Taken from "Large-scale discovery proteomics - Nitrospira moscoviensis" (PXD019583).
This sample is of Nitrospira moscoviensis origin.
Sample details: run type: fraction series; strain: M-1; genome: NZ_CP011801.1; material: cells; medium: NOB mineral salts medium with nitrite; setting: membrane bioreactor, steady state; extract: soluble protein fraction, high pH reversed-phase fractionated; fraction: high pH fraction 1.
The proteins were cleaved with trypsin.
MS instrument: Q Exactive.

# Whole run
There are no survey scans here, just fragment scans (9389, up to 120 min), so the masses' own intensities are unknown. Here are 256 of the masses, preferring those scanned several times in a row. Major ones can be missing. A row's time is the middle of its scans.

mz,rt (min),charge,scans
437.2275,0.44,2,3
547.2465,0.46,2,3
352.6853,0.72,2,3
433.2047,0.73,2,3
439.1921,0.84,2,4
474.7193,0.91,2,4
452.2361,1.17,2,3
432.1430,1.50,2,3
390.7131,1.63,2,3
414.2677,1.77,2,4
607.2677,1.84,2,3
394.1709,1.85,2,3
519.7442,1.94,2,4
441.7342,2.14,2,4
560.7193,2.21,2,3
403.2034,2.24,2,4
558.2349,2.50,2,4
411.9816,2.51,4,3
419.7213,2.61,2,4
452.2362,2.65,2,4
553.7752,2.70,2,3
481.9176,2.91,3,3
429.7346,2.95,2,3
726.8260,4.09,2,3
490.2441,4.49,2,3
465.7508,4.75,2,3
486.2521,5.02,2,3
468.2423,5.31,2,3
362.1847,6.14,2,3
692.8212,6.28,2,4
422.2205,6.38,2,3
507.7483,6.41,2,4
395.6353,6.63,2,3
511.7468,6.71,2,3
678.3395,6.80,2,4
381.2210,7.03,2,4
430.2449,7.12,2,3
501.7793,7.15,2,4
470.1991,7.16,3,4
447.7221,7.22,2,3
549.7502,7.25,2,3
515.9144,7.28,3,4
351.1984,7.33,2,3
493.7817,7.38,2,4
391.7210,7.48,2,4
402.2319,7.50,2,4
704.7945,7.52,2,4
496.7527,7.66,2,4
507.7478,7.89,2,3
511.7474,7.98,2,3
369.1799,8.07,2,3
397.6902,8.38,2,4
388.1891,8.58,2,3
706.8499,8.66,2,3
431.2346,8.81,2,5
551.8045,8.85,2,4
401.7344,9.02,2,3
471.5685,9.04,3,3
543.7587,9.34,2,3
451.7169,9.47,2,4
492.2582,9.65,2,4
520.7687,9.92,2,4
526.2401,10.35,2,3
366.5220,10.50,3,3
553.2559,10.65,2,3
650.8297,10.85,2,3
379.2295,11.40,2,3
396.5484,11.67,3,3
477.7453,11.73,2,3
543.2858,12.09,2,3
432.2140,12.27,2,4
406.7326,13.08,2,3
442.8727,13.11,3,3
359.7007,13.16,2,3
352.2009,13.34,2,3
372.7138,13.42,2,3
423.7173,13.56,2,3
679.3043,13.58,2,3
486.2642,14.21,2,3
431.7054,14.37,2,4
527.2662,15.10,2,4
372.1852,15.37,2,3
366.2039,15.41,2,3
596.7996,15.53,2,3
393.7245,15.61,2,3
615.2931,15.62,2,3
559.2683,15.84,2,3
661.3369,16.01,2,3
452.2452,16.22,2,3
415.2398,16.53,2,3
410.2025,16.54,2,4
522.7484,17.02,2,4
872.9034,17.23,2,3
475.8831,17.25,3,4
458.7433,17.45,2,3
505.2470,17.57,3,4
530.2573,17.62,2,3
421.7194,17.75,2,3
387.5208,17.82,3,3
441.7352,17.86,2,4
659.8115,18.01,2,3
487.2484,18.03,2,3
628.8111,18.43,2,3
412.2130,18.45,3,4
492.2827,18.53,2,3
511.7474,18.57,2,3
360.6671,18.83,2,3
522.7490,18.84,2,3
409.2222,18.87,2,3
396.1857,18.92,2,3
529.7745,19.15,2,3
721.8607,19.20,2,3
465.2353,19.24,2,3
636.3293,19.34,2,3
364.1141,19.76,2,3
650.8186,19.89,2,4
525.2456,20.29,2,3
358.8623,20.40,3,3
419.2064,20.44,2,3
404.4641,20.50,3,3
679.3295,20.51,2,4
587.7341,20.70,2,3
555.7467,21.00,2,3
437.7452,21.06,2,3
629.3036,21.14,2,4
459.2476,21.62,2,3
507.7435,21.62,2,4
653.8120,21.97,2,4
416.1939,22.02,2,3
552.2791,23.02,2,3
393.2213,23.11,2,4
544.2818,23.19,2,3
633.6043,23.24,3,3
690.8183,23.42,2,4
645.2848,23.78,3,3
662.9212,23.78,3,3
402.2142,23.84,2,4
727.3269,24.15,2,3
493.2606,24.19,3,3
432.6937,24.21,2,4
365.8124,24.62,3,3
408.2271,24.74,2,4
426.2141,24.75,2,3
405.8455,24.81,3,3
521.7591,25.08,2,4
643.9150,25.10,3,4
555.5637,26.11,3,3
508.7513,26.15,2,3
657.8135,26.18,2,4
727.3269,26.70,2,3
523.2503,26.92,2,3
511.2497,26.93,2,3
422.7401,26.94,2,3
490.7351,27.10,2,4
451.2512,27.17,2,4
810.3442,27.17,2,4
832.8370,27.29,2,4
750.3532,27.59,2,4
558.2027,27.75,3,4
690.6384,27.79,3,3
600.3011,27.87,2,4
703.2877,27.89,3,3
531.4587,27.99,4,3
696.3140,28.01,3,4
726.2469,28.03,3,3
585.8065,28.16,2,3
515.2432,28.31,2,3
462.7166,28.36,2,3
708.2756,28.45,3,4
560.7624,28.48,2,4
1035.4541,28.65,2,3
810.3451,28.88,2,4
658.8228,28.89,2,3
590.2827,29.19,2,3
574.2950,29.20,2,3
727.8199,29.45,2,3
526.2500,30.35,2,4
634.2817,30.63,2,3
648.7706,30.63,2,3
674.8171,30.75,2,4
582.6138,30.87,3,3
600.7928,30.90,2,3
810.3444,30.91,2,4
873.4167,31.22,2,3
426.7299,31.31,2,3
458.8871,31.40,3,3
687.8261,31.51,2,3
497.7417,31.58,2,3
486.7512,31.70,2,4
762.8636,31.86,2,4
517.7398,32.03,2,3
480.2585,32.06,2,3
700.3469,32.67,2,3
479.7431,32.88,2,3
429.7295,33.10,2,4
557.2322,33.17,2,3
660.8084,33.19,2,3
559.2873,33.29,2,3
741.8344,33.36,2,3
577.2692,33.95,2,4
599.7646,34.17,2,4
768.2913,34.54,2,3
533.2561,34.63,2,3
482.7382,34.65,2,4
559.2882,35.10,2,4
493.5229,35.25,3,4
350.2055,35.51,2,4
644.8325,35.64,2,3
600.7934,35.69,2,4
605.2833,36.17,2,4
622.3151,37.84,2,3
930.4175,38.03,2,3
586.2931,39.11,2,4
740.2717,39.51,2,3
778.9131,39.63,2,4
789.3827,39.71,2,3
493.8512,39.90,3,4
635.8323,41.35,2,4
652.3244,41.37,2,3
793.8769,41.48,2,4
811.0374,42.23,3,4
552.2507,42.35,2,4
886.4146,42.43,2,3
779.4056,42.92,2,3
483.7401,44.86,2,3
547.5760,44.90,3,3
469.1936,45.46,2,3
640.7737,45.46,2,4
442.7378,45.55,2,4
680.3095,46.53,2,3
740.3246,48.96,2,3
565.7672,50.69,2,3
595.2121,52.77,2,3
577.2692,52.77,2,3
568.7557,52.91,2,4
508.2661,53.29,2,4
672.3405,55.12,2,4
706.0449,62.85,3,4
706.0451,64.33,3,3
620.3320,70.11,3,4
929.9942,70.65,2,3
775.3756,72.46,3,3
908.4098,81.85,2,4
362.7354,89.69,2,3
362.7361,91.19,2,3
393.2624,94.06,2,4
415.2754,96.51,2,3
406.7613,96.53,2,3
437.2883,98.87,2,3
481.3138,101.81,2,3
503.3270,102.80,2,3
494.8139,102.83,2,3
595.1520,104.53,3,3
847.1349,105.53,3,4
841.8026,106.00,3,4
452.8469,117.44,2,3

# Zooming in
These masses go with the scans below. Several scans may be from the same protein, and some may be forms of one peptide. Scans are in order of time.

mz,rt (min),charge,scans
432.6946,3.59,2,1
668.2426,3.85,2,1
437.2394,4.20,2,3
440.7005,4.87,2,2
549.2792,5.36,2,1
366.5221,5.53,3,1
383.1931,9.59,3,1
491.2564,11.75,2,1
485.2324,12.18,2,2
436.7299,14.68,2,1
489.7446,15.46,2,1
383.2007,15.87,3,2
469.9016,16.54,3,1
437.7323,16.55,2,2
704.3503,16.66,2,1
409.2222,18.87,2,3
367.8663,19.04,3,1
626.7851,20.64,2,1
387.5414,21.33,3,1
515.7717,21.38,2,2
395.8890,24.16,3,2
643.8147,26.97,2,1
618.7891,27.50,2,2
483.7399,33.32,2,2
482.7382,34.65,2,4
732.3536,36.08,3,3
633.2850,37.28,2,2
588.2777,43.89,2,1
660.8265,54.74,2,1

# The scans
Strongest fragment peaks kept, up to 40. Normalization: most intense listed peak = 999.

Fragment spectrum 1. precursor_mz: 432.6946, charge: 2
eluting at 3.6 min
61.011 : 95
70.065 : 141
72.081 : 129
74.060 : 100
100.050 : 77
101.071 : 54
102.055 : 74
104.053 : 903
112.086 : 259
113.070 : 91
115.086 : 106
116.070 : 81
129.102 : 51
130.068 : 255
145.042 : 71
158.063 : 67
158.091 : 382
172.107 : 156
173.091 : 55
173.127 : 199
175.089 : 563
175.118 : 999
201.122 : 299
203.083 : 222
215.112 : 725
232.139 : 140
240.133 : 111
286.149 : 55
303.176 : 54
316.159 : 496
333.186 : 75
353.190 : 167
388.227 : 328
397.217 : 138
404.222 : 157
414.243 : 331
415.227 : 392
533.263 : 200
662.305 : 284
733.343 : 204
Best candidate: MAEETQR (firm)
Source protein: Nicotinate-nucleotide--dimethylbenzimidazole phosphoribosyltransferase (cobT, A0A0K2GBR3)
Ions assigned: 175.118 is y1; 303.176 is y2; 404.222 is y3; 533.263 is y4; 662.305 is y5; 733.343 is y6; 203.083 is b2; 158.091 is y1-17; 286.149 is y2-17; 175.089 is a2; 74.060 is imm. T; 101.071 is imm. Q; 102.055 is imm. E; 104.053 is imm. M; 112.086 is imm. R-17

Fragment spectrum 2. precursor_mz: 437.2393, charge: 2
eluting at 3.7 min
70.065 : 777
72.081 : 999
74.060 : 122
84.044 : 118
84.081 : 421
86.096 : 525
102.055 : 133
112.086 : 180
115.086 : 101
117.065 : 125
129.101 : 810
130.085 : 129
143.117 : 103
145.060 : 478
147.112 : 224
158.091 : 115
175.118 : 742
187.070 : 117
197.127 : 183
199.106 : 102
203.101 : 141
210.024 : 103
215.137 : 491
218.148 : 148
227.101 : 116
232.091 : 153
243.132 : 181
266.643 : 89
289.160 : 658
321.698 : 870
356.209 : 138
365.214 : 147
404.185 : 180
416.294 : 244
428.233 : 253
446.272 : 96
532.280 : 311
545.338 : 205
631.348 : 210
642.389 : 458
Best candidate: SGSPELKR (firm)
Source protein: HEAT repeat domain-containing protein (NITMOv2_4497, A0A0K2GIV6)
Ions assigned: 175.118 is y1; 416.294 is y3; 545.338 is y4; 642.389 is y5; 321.698 is y5^2; 365.214 is y6^2; 145.060 is b2; 232.091 is b3; 158.091 is y1-17; 356.209 is y6-18^2; 117.065 is a2; 428.233 is p-18^2; 199.106 is internal PE-28; 215.137 is internal EL-28; 227.101 is internal PE; 243.132 is internal EL; 70.065 is imm. P; 84.044 is imm. E-18; 84.081 is imm. K-17; 86.096 is imm. L/I; 102.055 is imm. E; 112.086 is imm. R-17

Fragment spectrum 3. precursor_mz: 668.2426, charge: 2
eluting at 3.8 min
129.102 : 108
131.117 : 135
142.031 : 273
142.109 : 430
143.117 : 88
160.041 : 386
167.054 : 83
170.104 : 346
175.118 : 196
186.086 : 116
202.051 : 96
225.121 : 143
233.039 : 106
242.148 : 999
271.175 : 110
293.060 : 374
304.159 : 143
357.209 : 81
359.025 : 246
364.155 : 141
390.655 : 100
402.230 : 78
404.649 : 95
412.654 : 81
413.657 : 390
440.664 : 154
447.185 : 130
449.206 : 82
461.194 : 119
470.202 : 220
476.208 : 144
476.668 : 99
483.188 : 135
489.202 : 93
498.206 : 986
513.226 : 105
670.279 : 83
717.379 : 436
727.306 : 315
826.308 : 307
Best candidate: no confident match

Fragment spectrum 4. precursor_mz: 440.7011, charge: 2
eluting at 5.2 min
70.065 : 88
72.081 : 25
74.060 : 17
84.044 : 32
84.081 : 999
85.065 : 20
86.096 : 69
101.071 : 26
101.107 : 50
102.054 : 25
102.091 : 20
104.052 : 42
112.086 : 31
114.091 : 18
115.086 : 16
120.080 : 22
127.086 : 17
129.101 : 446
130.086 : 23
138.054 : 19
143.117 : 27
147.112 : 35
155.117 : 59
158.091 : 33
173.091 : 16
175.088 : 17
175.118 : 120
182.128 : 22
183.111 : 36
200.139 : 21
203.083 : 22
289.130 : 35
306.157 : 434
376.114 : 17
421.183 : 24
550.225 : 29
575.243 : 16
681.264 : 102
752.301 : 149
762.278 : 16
Best candidate: KAMEDMR (firm)
Source protein: LysM domain-containing protein (NITMOv2_2298, A0A0K2GCW8)
Ions assigned: 175.118 is y1; 306.157 is y2; 421.183 is y3; 550.225 is y4; 681.264 is y5; 752.301 is y6; 200.139 is b2; 575.243 is b5; 158.091 is y1-17; 289.130 is y2-17; 182.128 is b2-18; 183.111 is b2-17; 101.107 is a1; 376.114 is internal MED; 84.044 is imm. E-18; 84.081 is imm. K-17; 102.054 is imm. E; 104.052 is imm. M; 112.086 is imm. R-17

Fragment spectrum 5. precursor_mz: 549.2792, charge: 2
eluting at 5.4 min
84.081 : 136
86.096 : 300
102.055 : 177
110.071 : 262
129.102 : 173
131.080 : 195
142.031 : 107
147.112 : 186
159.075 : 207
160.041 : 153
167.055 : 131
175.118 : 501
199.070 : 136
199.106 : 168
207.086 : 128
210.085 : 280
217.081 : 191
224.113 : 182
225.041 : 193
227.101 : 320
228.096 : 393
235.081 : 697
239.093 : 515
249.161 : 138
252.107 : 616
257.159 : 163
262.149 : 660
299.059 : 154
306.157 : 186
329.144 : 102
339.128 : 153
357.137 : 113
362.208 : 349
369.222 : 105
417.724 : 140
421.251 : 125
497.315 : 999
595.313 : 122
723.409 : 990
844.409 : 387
Best candidate: GTSEPEPPRK (good)
Source protein: Nicotinate-nucleotide--dimethylbenzimidazole phosphoribosyltransferase (cobT, A0A0K2GBR3)
Ions assigned: 147.112 is y1; 497.315 is y4; 723.409 is y6; 362.208 is y6^2; 159.075 is b2; 129.102 is y1-18; 417.724 is y7-18^2; 228.096 is b3-18; 357.137 is b4-18; 131.080 is a2; 84.081 is imm. K-17; 102.055 is imm. E

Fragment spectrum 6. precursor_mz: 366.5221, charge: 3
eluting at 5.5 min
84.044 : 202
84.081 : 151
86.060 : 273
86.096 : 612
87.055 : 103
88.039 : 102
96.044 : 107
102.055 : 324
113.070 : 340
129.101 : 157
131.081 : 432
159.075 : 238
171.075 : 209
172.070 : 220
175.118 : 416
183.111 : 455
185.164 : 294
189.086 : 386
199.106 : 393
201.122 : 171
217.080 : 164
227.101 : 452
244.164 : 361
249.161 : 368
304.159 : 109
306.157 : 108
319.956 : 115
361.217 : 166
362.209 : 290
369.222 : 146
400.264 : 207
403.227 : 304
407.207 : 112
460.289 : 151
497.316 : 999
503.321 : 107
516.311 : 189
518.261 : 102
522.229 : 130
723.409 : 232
Same neutral mass as scan 5, in a different charge state and at about the same time. Shared peaks include scan 5's b2, y4, y6 and y6^2.
Best candidate: GTSEPEPPRK (good)
Source protein: Nicotinate-nucleotide--dimethylbenzimidazole phosphoribosyltransferase (cobT, A0A0K2GBR3)
Ions assigned: 400.264 is y3; 497.316 is y4; 249.161 is y4^2; 723.409 is y6; 362.209 is y6^2; 159.075 is b2; 129.101 is y1-18; 131.081 is a2; 84.044 is imm. E-18; 84.081 is imm. K-17; 102.055 is imm. E

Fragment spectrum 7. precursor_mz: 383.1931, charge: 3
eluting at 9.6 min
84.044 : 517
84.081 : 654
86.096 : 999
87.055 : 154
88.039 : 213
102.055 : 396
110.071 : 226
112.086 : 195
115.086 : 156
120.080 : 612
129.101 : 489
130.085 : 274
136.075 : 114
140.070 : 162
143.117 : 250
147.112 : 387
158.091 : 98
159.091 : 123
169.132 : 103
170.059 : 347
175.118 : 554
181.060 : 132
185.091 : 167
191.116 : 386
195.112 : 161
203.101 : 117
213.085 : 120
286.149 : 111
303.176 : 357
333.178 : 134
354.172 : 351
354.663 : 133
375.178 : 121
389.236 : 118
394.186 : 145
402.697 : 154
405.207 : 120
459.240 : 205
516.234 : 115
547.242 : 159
Best candidate: ETLRDQTER (fair)
Source protein: Magnesium transporter MgtE (mgtE, A0A0K2GGS2), if the peptide is right
Ions assigned: 175.118 is y1; 405.207 is y3; 402.697 is y6^2; 459.240 is y7^2; 158.091 is y1-17; 286.149 is y2-18; 516.234 is y4-17; 394.186 is y6-17^2; 213.085 is b2-18; 102.055 is a1; 203.101 is a2; 84.044 is imm. E-18; 86.096 is imm. L/I; 88.039 is imm. D; 112.086 is imm. R-17

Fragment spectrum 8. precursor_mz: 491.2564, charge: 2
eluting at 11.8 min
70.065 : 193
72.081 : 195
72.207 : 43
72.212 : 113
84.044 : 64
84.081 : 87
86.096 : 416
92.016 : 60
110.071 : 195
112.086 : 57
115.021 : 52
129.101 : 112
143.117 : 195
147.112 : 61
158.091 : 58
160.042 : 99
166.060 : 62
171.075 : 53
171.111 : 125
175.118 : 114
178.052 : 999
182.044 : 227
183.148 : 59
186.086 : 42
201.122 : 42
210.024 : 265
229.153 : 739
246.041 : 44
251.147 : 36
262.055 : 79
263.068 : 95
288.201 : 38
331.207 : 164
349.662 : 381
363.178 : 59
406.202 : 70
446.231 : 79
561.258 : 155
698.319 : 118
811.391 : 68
Best candidate: AVIHDDVGR (firm)
Source protein: Putative quinol-cytochrome c reductase, iron sulfur subunit (NITMOv2_1279, A0A0K2GAT1)
Ions assigned: 175.118 is y1; 331.207 is y3; 446.231 is y4; 561.258 is y5; 698.319 is y6; 349.662 is y6^2; 811.391 is y7; 406.202 is y7^2; 171.111 is b2; 158.091 is y1-17; 143.117 is a2; 72.081 is imm. V; 86.096 is imm. L/I; 110.071 is imm. H; 112.086 is imm. R-17

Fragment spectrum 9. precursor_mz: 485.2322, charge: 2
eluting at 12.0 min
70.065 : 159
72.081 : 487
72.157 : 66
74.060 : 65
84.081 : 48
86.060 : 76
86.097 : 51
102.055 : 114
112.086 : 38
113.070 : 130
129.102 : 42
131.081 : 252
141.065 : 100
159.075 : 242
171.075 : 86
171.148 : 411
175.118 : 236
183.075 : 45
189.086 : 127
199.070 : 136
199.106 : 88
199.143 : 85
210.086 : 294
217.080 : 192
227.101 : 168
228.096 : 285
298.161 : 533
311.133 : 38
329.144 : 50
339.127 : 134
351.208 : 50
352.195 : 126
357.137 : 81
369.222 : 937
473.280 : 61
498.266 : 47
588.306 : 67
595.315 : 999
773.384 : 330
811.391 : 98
Relative to scan 5, the neutral mass is about 128.09 Da lighter. The peaks in common include that scan's b2. Moved by the same mass, divided by the ion's charge: that scan's y4 to 369.222 (y3 here), y6 to 595.315 (y5 here), y6^2 to 298.161 (y5^2 here).
Best candidate: GTSEPEPPR (firm)
Source protein: Nicotinate-nucleotide--dimethylbenzimidazole phosphoribosyltransferase (cobT, A0A0K2GBR3)
Ions assigned: 175.118 is y1; 369.222 is y3; 498.266 is y4; 595.315 is y5; 298.161 is y5^2; 811.391 is y7; 159.075 is b2; 351.208 is y3-18; 352.195 is y3-17; 141.065 is b2-18; 228.096 is b3-18; 357.137 is b4-18; 131.081 is a2; 171.075 is internal TS-18; 189.086 is internal TS; 199.070 is internal SE-18; 199.106 is internal EP-28; 217.080 is internal SE; 227.101 is internal EP; 70.065 is imm. P; 74.060 is imm. T; 102.055 is imm. E; 112.086 is imm. R-17

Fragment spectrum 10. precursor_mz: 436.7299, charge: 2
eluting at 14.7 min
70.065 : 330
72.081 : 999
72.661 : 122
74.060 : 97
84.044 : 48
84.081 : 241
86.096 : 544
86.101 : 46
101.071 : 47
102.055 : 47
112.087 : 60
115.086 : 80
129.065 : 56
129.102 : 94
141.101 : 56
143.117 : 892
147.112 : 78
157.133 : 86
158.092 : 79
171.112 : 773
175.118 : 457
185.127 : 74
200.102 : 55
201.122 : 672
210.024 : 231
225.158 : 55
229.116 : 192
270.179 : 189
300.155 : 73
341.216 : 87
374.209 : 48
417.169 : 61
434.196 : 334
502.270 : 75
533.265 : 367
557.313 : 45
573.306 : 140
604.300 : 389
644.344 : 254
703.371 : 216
Best candidate: DLAAQAQR (firm)
Source protein: PAS domain S-box protein (NITMOv2_2892, A0A0K2GEB9)
Ions assigned: 175.118 is y1; 374.209 is y3; 502.270 is y4; 573.306 is y5; 644.344 is y6; 229.116 is b2; 300.155 is b3; 158.092 is y1-17; 201.122 is a2; 84.044 is imm. Q-17; 86.096 is imm. L/I; 101.071 is imm. Q; 112.087 is imm. R-17

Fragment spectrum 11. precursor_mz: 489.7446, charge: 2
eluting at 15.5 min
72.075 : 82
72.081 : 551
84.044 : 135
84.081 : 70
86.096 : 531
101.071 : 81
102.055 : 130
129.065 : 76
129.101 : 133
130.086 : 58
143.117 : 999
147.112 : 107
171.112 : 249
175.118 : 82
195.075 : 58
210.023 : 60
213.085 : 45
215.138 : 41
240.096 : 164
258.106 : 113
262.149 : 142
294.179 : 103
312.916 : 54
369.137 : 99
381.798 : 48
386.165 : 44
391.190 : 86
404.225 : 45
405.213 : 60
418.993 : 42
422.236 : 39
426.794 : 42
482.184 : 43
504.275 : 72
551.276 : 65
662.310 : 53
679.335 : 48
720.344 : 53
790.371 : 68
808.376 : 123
Best candidate: AVEQEQFK (firm)
Source protein: Putative Outer membrane efflux protein (NITMOv2_4293, A0A0K2GI97)
Ions assigned: 147.112 is y1; 294.179 is y2; 422.236 is y3; 551.276 is y4; 679.335 is y5; 808.376 is y6; 171.112 is b2; 129.101 is y1-18; 130.086 is y1-17; 404.225 is y3-18; 405.213 is y3-17; 662.310 is y5-17; 790.371 is y6-18; 143.117 is a2; 240.096 is internal EQ-18; 258.106 is internal EQ; 386.165 is internal QEQ; 72.081 is imm. V; 84.044 is imm. E-18; 84.081 is imm. K-17; 101.071 is imm. Q; 102.055 is imm. E

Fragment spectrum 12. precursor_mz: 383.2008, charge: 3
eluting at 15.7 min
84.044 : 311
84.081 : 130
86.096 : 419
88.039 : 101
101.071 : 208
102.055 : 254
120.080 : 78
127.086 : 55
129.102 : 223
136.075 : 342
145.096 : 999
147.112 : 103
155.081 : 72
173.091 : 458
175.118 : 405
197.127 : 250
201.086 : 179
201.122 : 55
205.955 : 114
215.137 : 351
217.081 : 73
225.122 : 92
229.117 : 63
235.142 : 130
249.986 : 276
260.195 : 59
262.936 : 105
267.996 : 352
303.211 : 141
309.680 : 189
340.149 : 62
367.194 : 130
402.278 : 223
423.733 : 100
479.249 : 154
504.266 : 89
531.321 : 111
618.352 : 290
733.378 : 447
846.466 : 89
Best candidate: TAELDSEVKR (firm)
Source protein: LysM domain-containing protein (NITMOv2_2298, A0A0K2GCW8)
Ions assigned: 175.118 is y1; 303.211 is y2; 402.278 is y3; 531.321 is y4; 618.352 is y5; 309.680 is y5^2; 733.378 is y6; 367.194 is y6^2; 846.466 is y7; 423.733 is y7^2; 173.091 is b2; 479.249 is y8-18^2; 155.081 is b2-18; 145.096 is a2; 201.086 is internal AE; 201.122 is internal LD-28; 217.081 is internal SE; 229.117 is internal LD; 84.044 is imm. E-18; 84.081 is imm. K-17; 86.096 is imm. L/I; 88.039 is imm. D; 102.055 is imm. E

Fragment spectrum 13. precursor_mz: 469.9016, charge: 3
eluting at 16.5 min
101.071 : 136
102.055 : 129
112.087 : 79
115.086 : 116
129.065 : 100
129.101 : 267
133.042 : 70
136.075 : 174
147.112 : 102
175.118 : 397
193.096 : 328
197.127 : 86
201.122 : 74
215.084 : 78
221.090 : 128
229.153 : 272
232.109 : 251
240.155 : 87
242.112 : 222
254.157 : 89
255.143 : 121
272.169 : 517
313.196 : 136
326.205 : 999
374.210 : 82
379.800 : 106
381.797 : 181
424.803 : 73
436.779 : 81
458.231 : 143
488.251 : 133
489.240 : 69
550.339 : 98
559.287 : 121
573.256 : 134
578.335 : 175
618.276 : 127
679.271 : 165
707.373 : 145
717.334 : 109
Best candidate: GVRPPAEQDGEPR (firm)
Source protein: VCBS repeat-containing protein (NITMOv2_0365, A0A0K2G745)
Ions assigned: 175.118 is y1; 272.169 is y2; 458.231 is y4; 573.256 is y5; 313.196 is b3; 254.157 is b5^2; 578.335 is b6; 707.373 is b7; 255.143 is y2-17; 129.101 is a2; 550.339 is a6; 101.071 is imm. Q; 102.055 is imm. E; 112.087 is imm. R-17

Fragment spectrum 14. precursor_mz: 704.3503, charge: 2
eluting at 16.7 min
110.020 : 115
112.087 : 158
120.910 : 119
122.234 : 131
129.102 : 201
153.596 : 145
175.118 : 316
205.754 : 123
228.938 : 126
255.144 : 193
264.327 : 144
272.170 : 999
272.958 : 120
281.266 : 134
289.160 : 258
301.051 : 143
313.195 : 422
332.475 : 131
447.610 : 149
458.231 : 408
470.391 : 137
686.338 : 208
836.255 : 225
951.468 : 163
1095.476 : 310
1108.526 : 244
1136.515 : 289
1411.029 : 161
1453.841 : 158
Same neutral mass as scan 13, in a different charge state and at about the same time. Shared peaks include scan 13's b3, y1, y2 and y4.
Best candidate: GVRPPAEQDGEPR (good)
Source protein: VCBS repeat-containing protein (NITMOv2_0365, A0A0K2G745)
Ions assigned: 175.118 is y1; 272.170 is y2; 458.231 is y4; 1095.476 is y10; 313.195 is b3; 1136.515 is b11; 255.144 is y2-17; 129.102 is a2; 1108.526 is a11; 112.087 is imm. R-17

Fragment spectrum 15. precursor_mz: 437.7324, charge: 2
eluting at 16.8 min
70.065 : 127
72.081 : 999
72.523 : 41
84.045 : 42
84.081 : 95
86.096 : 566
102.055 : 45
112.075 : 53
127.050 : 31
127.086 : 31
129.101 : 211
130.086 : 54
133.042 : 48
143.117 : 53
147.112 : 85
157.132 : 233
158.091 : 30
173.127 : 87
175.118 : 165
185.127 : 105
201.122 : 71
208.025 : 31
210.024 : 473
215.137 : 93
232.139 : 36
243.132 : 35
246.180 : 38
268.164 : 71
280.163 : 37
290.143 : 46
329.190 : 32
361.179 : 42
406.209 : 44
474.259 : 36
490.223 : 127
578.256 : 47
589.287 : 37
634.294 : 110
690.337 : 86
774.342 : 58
Best candidate: ALTVAEDR (firm)
Source protein: Putative Outer membrane efflux protein (NITMOv2_4293, A0A0K2GI97)
Ions assigned: 175.118 is y1; 290.143 is y2; 490.223 is y4; 589.287 is y5; 690.337 is y6; 185.127 is b2; 158.091 is y1-17; 268.164 is b3-18; 157.132 is a2; 173.127 is internal TV-28; 201.122 is internal TV; 215.137 is internal LT; 72.081 is imm. V; 84.045 is imm. E-18; 86.096 is imm. L/I; 102.055 is imm. E

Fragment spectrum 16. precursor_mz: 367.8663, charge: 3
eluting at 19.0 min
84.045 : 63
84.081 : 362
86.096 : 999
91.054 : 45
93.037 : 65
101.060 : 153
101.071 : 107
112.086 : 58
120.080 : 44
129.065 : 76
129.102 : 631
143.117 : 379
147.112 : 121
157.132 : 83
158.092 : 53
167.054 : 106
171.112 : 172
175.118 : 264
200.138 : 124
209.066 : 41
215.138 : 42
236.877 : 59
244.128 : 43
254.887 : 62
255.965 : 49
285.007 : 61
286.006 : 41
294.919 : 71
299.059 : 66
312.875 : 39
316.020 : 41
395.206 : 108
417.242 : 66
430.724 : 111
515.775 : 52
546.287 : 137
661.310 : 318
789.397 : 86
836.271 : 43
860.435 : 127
Best candidate: AGLAKDELER (firm)
Source protein: Calcium-transporting ATPase (yloB, A0A0K2GI47)
Ions assigned: 175.118 is y1; 417.242 is y3; 546.287 is y4; 661.310 is y5; 789.397 is y6; 395.206 is y6^2; 860.435 is y7; 430.724 is y7^2; 515.775 is y9^2; 129.065 is b2; 158.092 is y1-17; 101.071 is a2; 143.117 is internal GL-28; 171.112 is internal GL; 200.138 is internal AK; 244.128 is internal KD; 84.045 is imm. E-18; 84.081 is imm. K-17; 86.096 is imm. L/I; 112.086 is imm. R-17

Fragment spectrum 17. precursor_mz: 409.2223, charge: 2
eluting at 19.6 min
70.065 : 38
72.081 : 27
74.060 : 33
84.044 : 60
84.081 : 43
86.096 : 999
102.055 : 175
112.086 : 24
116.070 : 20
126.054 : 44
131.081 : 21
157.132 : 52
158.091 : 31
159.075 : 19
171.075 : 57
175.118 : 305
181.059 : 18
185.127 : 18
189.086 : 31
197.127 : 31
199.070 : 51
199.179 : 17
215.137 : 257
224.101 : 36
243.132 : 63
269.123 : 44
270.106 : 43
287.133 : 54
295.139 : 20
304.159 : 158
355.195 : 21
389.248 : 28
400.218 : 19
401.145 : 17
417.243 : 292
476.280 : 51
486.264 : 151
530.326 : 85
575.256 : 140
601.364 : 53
Best candidate: ESALLER (firm)
Source protein: LysM domain-containing protein (NITMOv2_2298, A0A0K2GCW8)
Ions assigned: 175.118 is y1; 304.159 is y2; 417.243 is y3; 530.326 is y4; 601.364 is y5; 158.091 is y1-17; 287.133 is y2-17; 199.070 is b2-18; 270.106 is b3-18; 102.055 is a1; 189.086 is a2; 400.218 is p-18^2; 131.081 is internal SA-28; 157.132 is internal AL-28; 159.075 is internal SA; 185.127 is internal AL; 215.137 is internal LE-28; 243.132 is internal LE; 84.044 is imm. E-18; 86.096 is imm. L/I; 112.086 is imm. R-17

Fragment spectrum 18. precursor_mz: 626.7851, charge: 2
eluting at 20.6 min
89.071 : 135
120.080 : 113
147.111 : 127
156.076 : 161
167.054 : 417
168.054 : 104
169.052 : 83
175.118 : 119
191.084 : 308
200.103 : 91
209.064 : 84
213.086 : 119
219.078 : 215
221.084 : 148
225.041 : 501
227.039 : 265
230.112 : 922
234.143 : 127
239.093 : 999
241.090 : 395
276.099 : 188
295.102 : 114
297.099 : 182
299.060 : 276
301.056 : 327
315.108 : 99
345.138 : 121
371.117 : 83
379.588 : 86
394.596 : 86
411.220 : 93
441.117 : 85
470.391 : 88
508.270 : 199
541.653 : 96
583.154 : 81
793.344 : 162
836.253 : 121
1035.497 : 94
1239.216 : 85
Best candidate: M[+15.9949]AGAIEEDSVSK (good)
Source protein: Magnesium transporter MgtE (mgtE, A0A0K2GGS2)
Ions assigned: 147.111 is y1; 234.143 is y2; 793.344 is y7; 219.078 is b2; 276.099 is b3; 191.084 is a2

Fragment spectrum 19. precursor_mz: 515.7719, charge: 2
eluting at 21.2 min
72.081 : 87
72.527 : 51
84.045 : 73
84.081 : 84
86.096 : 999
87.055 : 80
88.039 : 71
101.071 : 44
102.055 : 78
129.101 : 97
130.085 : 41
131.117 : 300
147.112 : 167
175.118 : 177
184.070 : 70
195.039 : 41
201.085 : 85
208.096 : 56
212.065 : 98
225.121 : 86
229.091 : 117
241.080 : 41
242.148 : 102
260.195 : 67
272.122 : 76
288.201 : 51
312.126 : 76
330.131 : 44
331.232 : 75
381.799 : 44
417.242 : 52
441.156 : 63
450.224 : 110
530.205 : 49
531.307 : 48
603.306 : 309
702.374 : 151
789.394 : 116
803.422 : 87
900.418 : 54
Best candidate: LQEEAEAIK (firm)
Source protein: LysM domain-containing protein (NITMOv2_2298, A0A0K2GCW8)
Ions assigned: 147.112 is y1; 260.195 is y2; 331.232 is y3; 531.307 is y5; 789.394 is y7; 242.148 is b2; 129.101 is y1-18; 130.085 is y1-17; 900.418 is y8-17; 450.224 is y8-18^2; 225.121 is b2-17; 201.085 is internal EA; 272.122 is internal AEA; 84.045 is imm. E-18; 84.081 is imm. K-17; 86.096 is imm. L/I; 101.071 is imm. Q; 102.055 is imm. E

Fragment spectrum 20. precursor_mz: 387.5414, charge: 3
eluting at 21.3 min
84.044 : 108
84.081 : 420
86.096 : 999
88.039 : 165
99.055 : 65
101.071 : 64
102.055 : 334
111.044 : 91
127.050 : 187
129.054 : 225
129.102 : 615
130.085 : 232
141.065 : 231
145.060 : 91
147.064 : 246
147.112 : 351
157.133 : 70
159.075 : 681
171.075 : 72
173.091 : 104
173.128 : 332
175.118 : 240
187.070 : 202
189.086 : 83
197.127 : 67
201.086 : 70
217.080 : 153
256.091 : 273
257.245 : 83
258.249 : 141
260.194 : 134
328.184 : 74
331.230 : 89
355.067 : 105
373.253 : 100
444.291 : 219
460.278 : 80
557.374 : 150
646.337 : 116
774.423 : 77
Best candidate: DATVKDAEAIK (firm)
Source protein: Sulfurtransferase (NITMOv2_3597, A0A0K2GGM9)
Ions assigned: 147.112 is y1; 260.194 is y2; 331.230 is y3; 460.278 is y4; 646.337 is y6; 774.423 is y7; 187.070 is b2; 129.102 is y1-18; 130.085 is y1-17; 88.039 is a1; 159.075 is a2; 84.044 is imm. E-18; 84.081 is imm. K-17; 86.096 is imm. L/I; 102.055 is imm. E

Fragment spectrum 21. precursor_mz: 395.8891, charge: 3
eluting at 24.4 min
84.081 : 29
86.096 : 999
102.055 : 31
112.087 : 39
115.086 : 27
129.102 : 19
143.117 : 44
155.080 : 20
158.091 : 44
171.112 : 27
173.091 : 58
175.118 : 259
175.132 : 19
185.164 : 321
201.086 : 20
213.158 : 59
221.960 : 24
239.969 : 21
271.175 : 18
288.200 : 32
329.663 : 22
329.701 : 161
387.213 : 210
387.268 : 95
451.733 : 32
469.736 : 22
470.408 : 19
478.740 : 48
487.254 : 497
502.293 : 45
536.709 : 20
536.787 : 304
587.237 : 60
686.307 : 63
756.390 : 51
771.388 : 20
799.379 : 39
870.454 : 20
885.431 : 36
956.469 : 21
Best candidate: IVAEDRDVIR (firm)
Source protein: Uncharacterized protein (NITMOv2_2413, A0A0K2GD02)
Ions assigned: 175.118 is y1; 288.200 is y2; 387.268 is y3; 502.293 is y4; 329.701 is y5^2; 387.213 is y6^2; 451.733 is y7^2; 487.254 is y8^2; 536.787 is y9^2; 213.158 is b2; 799.379 is b7; 158.091 is y1-17; 271.175 is y2-17; 756.390 is y6-17; 885.431 is y7-17; 956.469 is y8-17; 478.740 is y8-17^2; 185.164 is a2; 771.388 is a7; 143.117 is internal VA-28; 171.112 is internal VA; 173.091 is internal AE-28; 201.086 is internal AE; 86.096 is imm. L/I; 102.055 is imm. E; 112.087 is imm. R-17

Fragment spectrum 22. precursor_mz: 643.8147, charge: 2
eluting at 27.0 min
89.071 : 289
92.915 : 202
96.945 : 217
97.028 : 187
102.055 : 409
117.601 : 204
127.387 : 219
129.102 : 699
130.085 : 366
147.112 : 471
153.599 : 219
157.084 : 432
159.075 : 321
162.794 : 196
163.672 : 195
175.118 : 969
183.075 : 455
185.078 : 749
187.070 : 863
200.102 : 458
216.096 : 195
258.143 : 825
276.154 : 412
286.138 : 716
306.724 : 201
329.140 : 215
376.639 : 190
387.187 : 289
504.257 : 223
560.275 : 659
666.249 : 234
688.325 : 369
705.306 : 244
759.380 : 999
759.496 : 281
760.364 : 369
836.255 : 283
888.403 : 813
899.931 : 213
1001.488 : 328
Best candidate: GEVLEAQAQADR (firm)
Source protein: Putative Outer membrane efflux protein (NITMOv2_4293, A0A0K2GI97)
Ions assigned: 175.118 is y1; 560.275 is y5; 688.325 is y6; 759.380 is y7; 888.403 is y8; 1001.488 is y9; 187.070 is b2; 286.138 is b3; 159.075 is a2; 258.143 is a3; 200.102 is internal AQ; 329.140 is internal EAQ; 102.055 is imm. E

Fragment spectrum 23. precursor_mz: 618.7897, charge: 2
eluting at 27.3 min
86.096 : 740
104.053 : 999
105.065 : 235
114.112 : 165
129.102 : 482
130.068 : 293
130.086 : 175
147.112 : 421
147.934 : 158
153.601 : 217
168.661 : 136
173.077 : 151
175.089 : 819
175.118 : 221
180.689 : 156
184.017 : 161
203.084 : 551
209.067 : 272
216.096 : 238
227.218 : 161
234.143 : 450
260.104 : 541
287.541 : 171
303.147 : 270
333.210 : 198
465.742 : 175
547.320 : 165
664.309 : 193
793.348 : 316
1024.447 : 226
Relative to scan 18, this peptide measures about 15.99 Da lighter. Shared peaks include that scan's y1, y2 and y7. Moved by the same mass: scan 18's b2 to 203.084, b3 to 260.104.
Best candidate: MAGAIEEDSVSK (firm)
Source protein: Magnesium transporter MgtE (mgtE, A0A0K2GGS2)
Ions assigned: 147.112 is y1; 234.143 is y2; 333.210 is y3; 664.309 is y6; 793.348 is y7; 203.084 is b2; 260.104 is b3; 129.102 is y1-18; 130.086 is y1-17; 175.089 is a2; 86.096 is imm. L/I; 104.053 is imm. M

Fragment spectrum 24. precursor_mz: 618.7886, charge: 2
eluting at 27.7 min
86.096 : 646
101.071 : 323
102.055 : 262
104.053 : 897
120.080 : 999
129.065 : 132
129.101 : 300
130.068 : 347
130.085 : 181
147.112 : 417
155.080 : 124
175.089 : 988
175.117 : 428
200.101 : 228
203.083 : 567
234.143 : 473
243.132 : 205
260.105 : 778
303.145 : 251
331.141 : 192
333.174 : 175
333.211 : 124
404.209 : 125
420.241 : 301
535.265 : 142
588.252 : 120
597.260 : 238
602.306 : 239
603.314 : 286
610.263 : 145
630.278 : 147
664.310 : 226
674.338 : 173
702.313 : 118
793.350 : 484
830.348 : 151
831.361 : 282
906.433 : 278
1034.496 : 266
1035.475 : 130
Same precursor as scan 23 and at about the same time. Recurring here: that scan's b2, b3, y1, y2, y3, y6 and y7.
Best candidate: MAGAIEEDSVSK (firm)
Source protein: Magnesium transporter MgtE (mgtE, A0A0K2GGS2)
Ions assigned: 147.112 is y1; 234.143 is y2; 333.211 is y3; 420.241 is y4; 535.265 is y5; 664.310 is y6; 793.350 is y7; 906.433 is y8; 1034.496 is y10; 203.083 is b2; 260.105 is b3; 331.141 is b4; 702.313 is b7; 129.101 is y1-18; 130.085 is y1-17; 175.089 is a2; 303.145 is a4; 101.071 is internal AG-28; 129.065 is internal AG; 200.101 is internal AGA; 243.132 is internal IE; 86.096 is imm. L/I; 102.055 is imm. E; 104.053 is imm. M

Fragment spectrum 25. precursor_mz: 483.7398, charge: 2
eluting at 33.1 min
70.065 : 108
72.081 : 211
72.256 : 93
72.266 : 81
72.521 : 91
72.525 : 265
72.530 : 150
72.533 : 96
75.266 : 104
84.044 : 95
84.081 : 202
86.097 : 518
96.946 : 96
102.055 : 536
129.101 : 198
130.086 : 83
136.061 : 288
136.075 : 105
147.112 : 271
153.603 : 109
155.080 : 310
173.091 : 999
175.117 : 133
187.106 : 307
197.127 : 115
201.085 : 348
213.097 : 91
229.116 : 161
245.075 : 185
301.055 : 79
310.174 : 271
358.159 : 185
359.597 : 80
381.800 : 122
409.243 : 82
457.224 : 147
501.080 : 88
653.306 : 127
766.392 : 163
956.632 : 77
Best candidate: AELDEVYK (firm)
Source protein: Phytoene synthase (crtB, A0A0K2GA75)
Ions assigned: 147.112 is y1; 310.174 is y2; 409.243 is y3; 653.306 is y5; 766.392 is y6; 201.085 is b2; 129.101 is y1-18; 130.086 is y1-17; 173.091 is a2; 229.116 is internal LD; 245.075 is internal DE; 358.159 is internal ELD; 457.224 is internal LDEV; 72.081 is imm. V; 84.044 is imm. E-18; 84.081 is imm. K-17; 86.097 is imm. L/I; 102.055 is imm. E; 136.075 is imm. Y

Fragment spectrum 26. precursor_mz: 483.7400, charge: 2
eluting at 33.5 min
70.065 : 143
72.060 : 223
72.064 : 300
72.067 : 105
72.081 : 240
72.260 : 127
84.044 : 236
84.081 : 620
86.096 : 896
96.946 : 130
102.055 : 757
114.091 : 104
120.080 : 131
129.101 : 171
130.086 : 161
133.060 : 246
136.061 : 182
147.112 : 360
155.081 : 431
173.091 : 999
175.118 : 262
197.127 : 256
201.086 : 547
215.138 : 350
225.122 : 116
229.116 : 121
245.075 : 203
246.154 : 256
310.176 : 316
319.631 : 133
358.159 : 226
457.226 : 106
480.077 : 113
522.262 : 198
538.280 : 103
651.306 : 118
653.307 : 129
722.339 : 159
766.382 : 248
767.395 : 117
Same precursor as scan 25 and at about the same time. Shared peaks include that scan's b2, y1, y2, y5 and y6.
Best candidate: AELDEVYK (firm)
Source protein: Phytoene synthase (crtB, A0A0K2GA75)
Ions assigned: 147.112 is y1; 310.176 is y2; 538.280 is y4; 653.307 is y5; 766.382 is y6; 201.086 is b2; 129.101 is y1-18; 130.086 is y1-17; 173.091 is a2; 358.159 is internal ELD; 457.226 is internal LDEV; 72.081 is imm. V; 84.044 is imm. E-18; 84.081 is imm. K-17; 86.096 is imm. L/I; 102.055 is imm. E

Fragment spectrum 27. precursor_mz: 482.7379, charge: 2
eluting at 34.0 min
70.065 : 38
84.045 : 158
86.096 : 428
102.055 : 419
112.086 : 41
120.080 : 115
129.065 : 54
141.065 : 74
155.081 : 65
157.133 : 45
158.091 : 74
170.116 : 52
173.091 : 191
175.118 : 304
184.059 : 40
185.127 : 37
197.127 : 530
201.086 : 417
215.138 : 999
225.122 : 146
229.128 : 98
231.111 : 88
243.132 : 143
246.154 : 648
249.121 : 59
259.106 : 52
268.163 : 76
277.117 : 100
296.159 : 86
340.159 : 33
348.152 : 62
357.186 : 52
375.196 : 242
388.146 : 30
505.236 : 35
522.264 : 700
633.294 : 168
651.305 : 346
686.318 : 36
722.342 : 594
Best candidate: ELAEFEAR (firm)
Source protein: LysM domain-containing protein (NITMOv2_2298, A0A0K2GCW8)
Ions assigned: 175.118 is y1; 246.154 is y2; 375.196 is y3; 522.264 is y4; 651.305 is y5; 722.342 is y6; 243.132 is b2; 158.091 is y1-17; 229.128 is y2-17; 357.186 is y3-18; 505.236 is y4-17; 633.294 is y5-18; 225.122 is b2-18; 296.159 is b3-18; 102.055 is a1; 215.138 is a2; 157.133 is internal LA-28; 173.091 is internal AE-28; 185.127 is internal LA; 201.086 is internal AE; 249.121 is internal EF-28; 259.106 is internal EF-18; 277.117 is internal EF; 348.152 is internal AEF; 84.045 is imm. E-18; 86.096 is imm. L/I; 112.086 is imm. R-17; 120.080 is imm. F

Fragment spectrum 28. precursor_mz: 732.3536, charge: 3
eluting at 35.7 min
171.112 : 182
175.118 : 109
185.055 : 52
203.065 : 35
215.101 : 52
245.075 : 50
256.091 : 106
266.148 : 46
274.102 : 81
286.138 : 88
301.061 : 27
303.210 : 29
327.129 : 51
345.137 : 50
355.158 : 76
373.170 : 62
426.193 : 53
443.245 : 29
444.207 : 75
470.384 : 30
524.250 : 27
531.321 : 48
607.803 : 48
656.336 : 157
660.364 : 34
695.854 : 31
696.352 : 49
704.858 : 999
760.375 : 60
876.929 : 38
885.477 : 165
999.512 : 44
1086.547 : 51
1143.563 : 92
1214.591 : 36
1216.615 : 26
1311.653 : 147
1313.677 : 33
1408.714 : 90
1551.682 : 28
Best candidate: AVDSAVDEPPAGSNPQEEVKR (firm)
Source protein: Phytoene synthase (crtB, A0A0K2GA75)
Ions assigned: 175.118 is y1; 303.210 is y2; 531.321 is y4; 660.364 is y5; 885.477 is y7; 443.245 is y7^2; 999.512 is y8; 1086.547 is y9; 1143.563 is y10; 1214.591 is y11; 607.803 is y11^2; 1311.653 is y12; 656.336 is y12^2; 1408.714 is y13; 704.858 is y13^2; 171.112 is b2; 286.138 is b3; 373.170 is b4; 444.207 is b5; 695.854 is y13-18^2; 696.352 is y13-17^2; 760.375 is y14-18^2; 355.158 is b4-18; 426.193 is b5-18; 185.055 is internal DS-18; 203.065 is internal DS; 215.101 is internal VD; 245.075 is internal DE; 256.091 is internal DSA-18; 266.148 is internal PPA; 274.102 is internal DSA

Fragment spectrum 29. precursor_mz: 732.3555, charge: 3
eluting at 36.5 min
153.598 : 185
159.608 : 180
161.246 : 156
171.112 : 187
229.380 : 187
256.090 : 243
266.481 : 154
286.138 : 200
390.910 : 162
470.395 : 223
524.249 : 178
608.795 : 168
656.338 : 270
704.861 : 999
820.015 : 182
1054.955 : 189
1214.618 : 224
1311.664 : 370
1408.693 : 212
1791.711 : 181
The same precursor as scan 28. Shared peaks include scan 28's b2, b3, y11, y12, y12^2 and y13^2.
Best candidate: AVDSAVDEPPAGSNPQEEVKR (good)
Source protein: Phytoene synthase (crtB, A0A0K2GA75)
Ions assigned: 1214.618 is y11; 1311.664 is y12; 656.338 is y12^2; 704.861 is y13^2; 171.112 is b2; 286.138 is b3

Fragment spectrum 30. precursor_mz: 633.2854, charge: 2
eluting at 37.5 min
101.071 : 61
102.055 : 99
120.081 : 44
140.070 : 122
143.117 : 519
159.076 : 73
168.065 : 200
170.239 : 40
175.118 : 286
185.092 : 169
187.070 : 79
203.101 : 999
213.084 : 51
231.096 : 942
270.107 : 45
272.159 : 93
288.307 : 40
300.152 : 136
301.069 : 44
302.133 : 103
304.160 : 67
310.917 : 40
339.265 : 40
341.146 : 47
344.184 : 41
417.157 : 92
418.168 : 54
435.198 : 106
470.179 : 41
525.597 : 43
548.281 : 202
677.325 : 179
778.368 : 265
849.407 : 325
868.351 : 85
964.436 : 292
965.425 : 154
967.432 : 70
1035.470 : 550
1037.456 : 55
Best candidate: TEADATEIMER (firm)
Source protein: Ferredoxin, 2Fe-2S (NITMOv2_1137, A0A0K2G9D9)
Ions assigned: 175.118 is y1; 304.160 is y2; 435.198 is y3; 548.281 is y4; 677.325 is y5; 778.368 is y6; 849.407 is y7; 964.436 is y8; 1035.470 is y9; 231.096 is b2; 302.133 is b3; 417.157 is b4; 418.168 is y3-17; 213.084 is b2-18; 470.179 is b5-18; 203.101 is a2; 159.076 is internal AD-28; 187.070 is internal AD; 102.055 is imm. E

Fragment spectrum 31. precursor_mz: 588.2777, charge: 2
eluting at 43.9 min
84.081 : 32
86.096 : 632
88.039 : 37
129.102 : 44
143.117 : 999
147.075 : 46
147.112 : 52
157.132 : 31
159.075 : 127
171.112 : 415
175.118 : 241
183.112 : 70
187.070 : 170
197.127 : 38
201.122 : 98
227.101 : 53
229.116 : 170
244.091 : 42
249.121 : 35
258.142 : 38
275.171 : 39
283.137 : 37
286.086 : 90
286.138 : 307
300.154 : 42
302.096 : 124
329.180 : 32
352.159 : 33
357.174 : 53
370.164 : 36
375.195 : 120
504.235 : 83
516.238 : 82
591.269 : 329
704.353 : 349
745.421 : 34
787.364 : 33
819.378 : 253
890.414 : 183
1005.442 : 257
Best candidate: GLDADLSEAER (firm)
Source protein: sulfate adenylyltransferase (cysNC, A0A0K2G723)
Ions assigned: 175.118 is y1; 375.195 is y3; 504.235 is y4; 591.269 is y5; 704.353 is y6; 819.378 is y7; 890.414 is y8; 1005.442 is y9; 171.112 is b2; 286.138 is b3; 357.174 is b4; 143.117 is a2; 258.142 is a3; 329.180 is a4; 159.075 is internal DA-28; 183.112 is internal LS-18; 187.070 is internal DA; 201.122 is internal LS; 229.116 is internal LD; 300.154 is internal LDA; 302.096 is internal DAD; 86.096 is imm. L/I; 88.039 is imm. D

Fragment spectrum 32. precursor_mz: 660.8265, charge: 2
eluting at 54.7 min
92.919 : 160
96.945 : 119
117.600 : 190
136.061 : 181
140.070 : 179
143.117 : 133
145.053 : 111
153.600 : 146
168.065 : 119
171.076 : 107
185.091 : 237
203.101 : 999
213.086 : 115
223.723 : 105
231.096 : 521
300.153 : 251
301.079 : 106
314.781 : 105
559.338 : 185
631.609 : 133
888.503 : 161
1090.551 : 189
Best candidate: TEDSTEVADILK (good)
Source protein: Magnesium transporter MgtE (mgtE, A0A0K2GGS2)
Ions assigned: 559.338 is y5; 888.503 is y8; 1090.551 is y10; 231.096 is b2; 213.086 is b2-18; 203.101 is a2; 300.153 is internal EVA

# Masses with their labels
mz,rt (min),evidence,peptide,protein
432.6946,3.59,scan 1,MAEETQR,cobT
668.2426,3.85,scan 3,unlabelled,-
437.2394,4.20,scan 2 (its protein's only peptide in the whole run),SGSPELKR,HEAT repeat domain-containing protein (A0A0K2GIV6) (rests on one peptide)
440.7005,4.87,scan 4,KAMEDMR,LysM domain-containing protein (A0A0K2GCW8)
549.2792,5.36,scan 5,GTSEPEPPRK,cobT
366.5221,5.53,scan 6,GTSEPEPPRK,cobT
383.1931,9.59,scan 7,ETLRDQTER (uncertain),"mgtE, if the peptide is right"
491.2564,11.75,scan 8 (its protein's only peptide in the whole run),AVIHDDVGR,"Putative quinol-cytochrome c reductase, iron sulfur subunit (A0A0K2GAT1) (rests on one peptide)"
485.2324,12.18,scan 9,GTSEPEPPR,cobT
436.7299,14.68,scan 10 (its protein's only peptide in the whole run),DLAAQAQR,PAS domain S-box protein (A0A0K2GEB9) (rests on one peptide)
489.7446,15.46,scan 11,AVEQEQFK,Putative Outer membrane efflux protein (A0A0K2GI97)
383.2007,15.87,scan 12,TAELDSEVKR,LysM domain-containing protein (A0A0K2GCW8)
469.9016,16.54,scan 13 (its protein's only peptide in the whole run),GVRPPAEQDGEPR,VCBS repeat-containing protein (A0A0K2G745) (rests on one peptide)
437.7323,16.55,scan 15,ALTVAEDR,Putative Outer membrane efflux protein (A0A0K2GI97)
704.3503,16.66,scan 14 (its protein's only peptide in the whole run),GVRPPAEQDGEPR,VCBS repeat-containing protein (A0A0K2G745) (rests on one peptide)
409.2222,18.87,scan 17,ESALLER,LysM domain-containing protein (A0A0K2GCW8)
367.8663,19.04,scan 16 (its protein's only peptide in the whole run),AGLAKDELER,yloB (rests on one peptide)
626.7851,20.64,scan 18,M[+15.9949]AGAIEEDSVSK,mgtE
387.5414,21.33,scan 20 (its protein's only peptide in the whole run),DATVKDAEAIK,Sulfurtransferase (A0A0K2GGM9) (rests on one peptide)
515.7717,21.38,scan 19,LQEEAEAIK,LysM domain-containing protein (A0A0K2GCW8)
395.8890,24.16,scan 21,IVAEDRDVIR,Uncharacterized protein (A0A0K2GD02)
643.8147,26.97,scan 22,GEVLEAQAQADR,Putative Outer membrane efflux protein (A0A0K2GI97)
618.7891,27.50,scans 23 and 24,MAGAIEEDSVSK,mgtE
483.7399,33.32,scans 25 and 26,AELDEVYK,crtB
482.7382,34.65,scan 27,ELAEFEAR,LysM domain-containing protein (A0A0K2GCW8)
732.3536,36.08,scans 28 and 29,AVDSAVDEPPAGSNPQEEVKR,crtB
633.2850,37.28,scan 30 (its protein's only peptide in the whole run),TEADATEIMER,"Ferredoxin, 2Fe-2S (A0A0K2G9D9) (rests on one peptide)"
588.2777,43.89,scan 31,GLDADLSEAER,cysNC
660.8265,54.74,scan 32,TEDSTEVADILK,mgtE

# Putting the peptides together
- Scans 1, 5, 6 and 9: 3 peptides of Nicotinate-nucleotide--dimethylbenzimidazole phosphoribosyltransferase (cobT, A0A0K2GBR3). These scans cover residues 18-24 and 51-60 of its 352 residues.
- Scans 4, 12, 17, 19 and 27: 5 peptides of LysM domain-containing protein (NITMOv2_2298, A0A0K2GCW8). These scans cover residues 60-69, 73-80 and 98-120 of its 218 residues.
- Scans 11, 15 and 22: 3 peptides of Putative Outer membrane efflux protein (NITMOv2_4293, A0A0K2GI97). These scans cover residues 208-215, 253-260 and 369-380 of its 492 residues.
- Scans 18, 23, 24 and 32: 2 peptides of Magnesium transporter MgtE (mgtE, A0A0K2GGS2). These scans cover residues 154-165 and 299-310 of its 486 residues. Scan 7 may belong here too.
- Scans 25, 26, 28 and 29: 2 peptides of Phytoene synthase (crtB, A0A0K2GA75). These scans cover residues 45-65 and 68-75 of its 286 residues.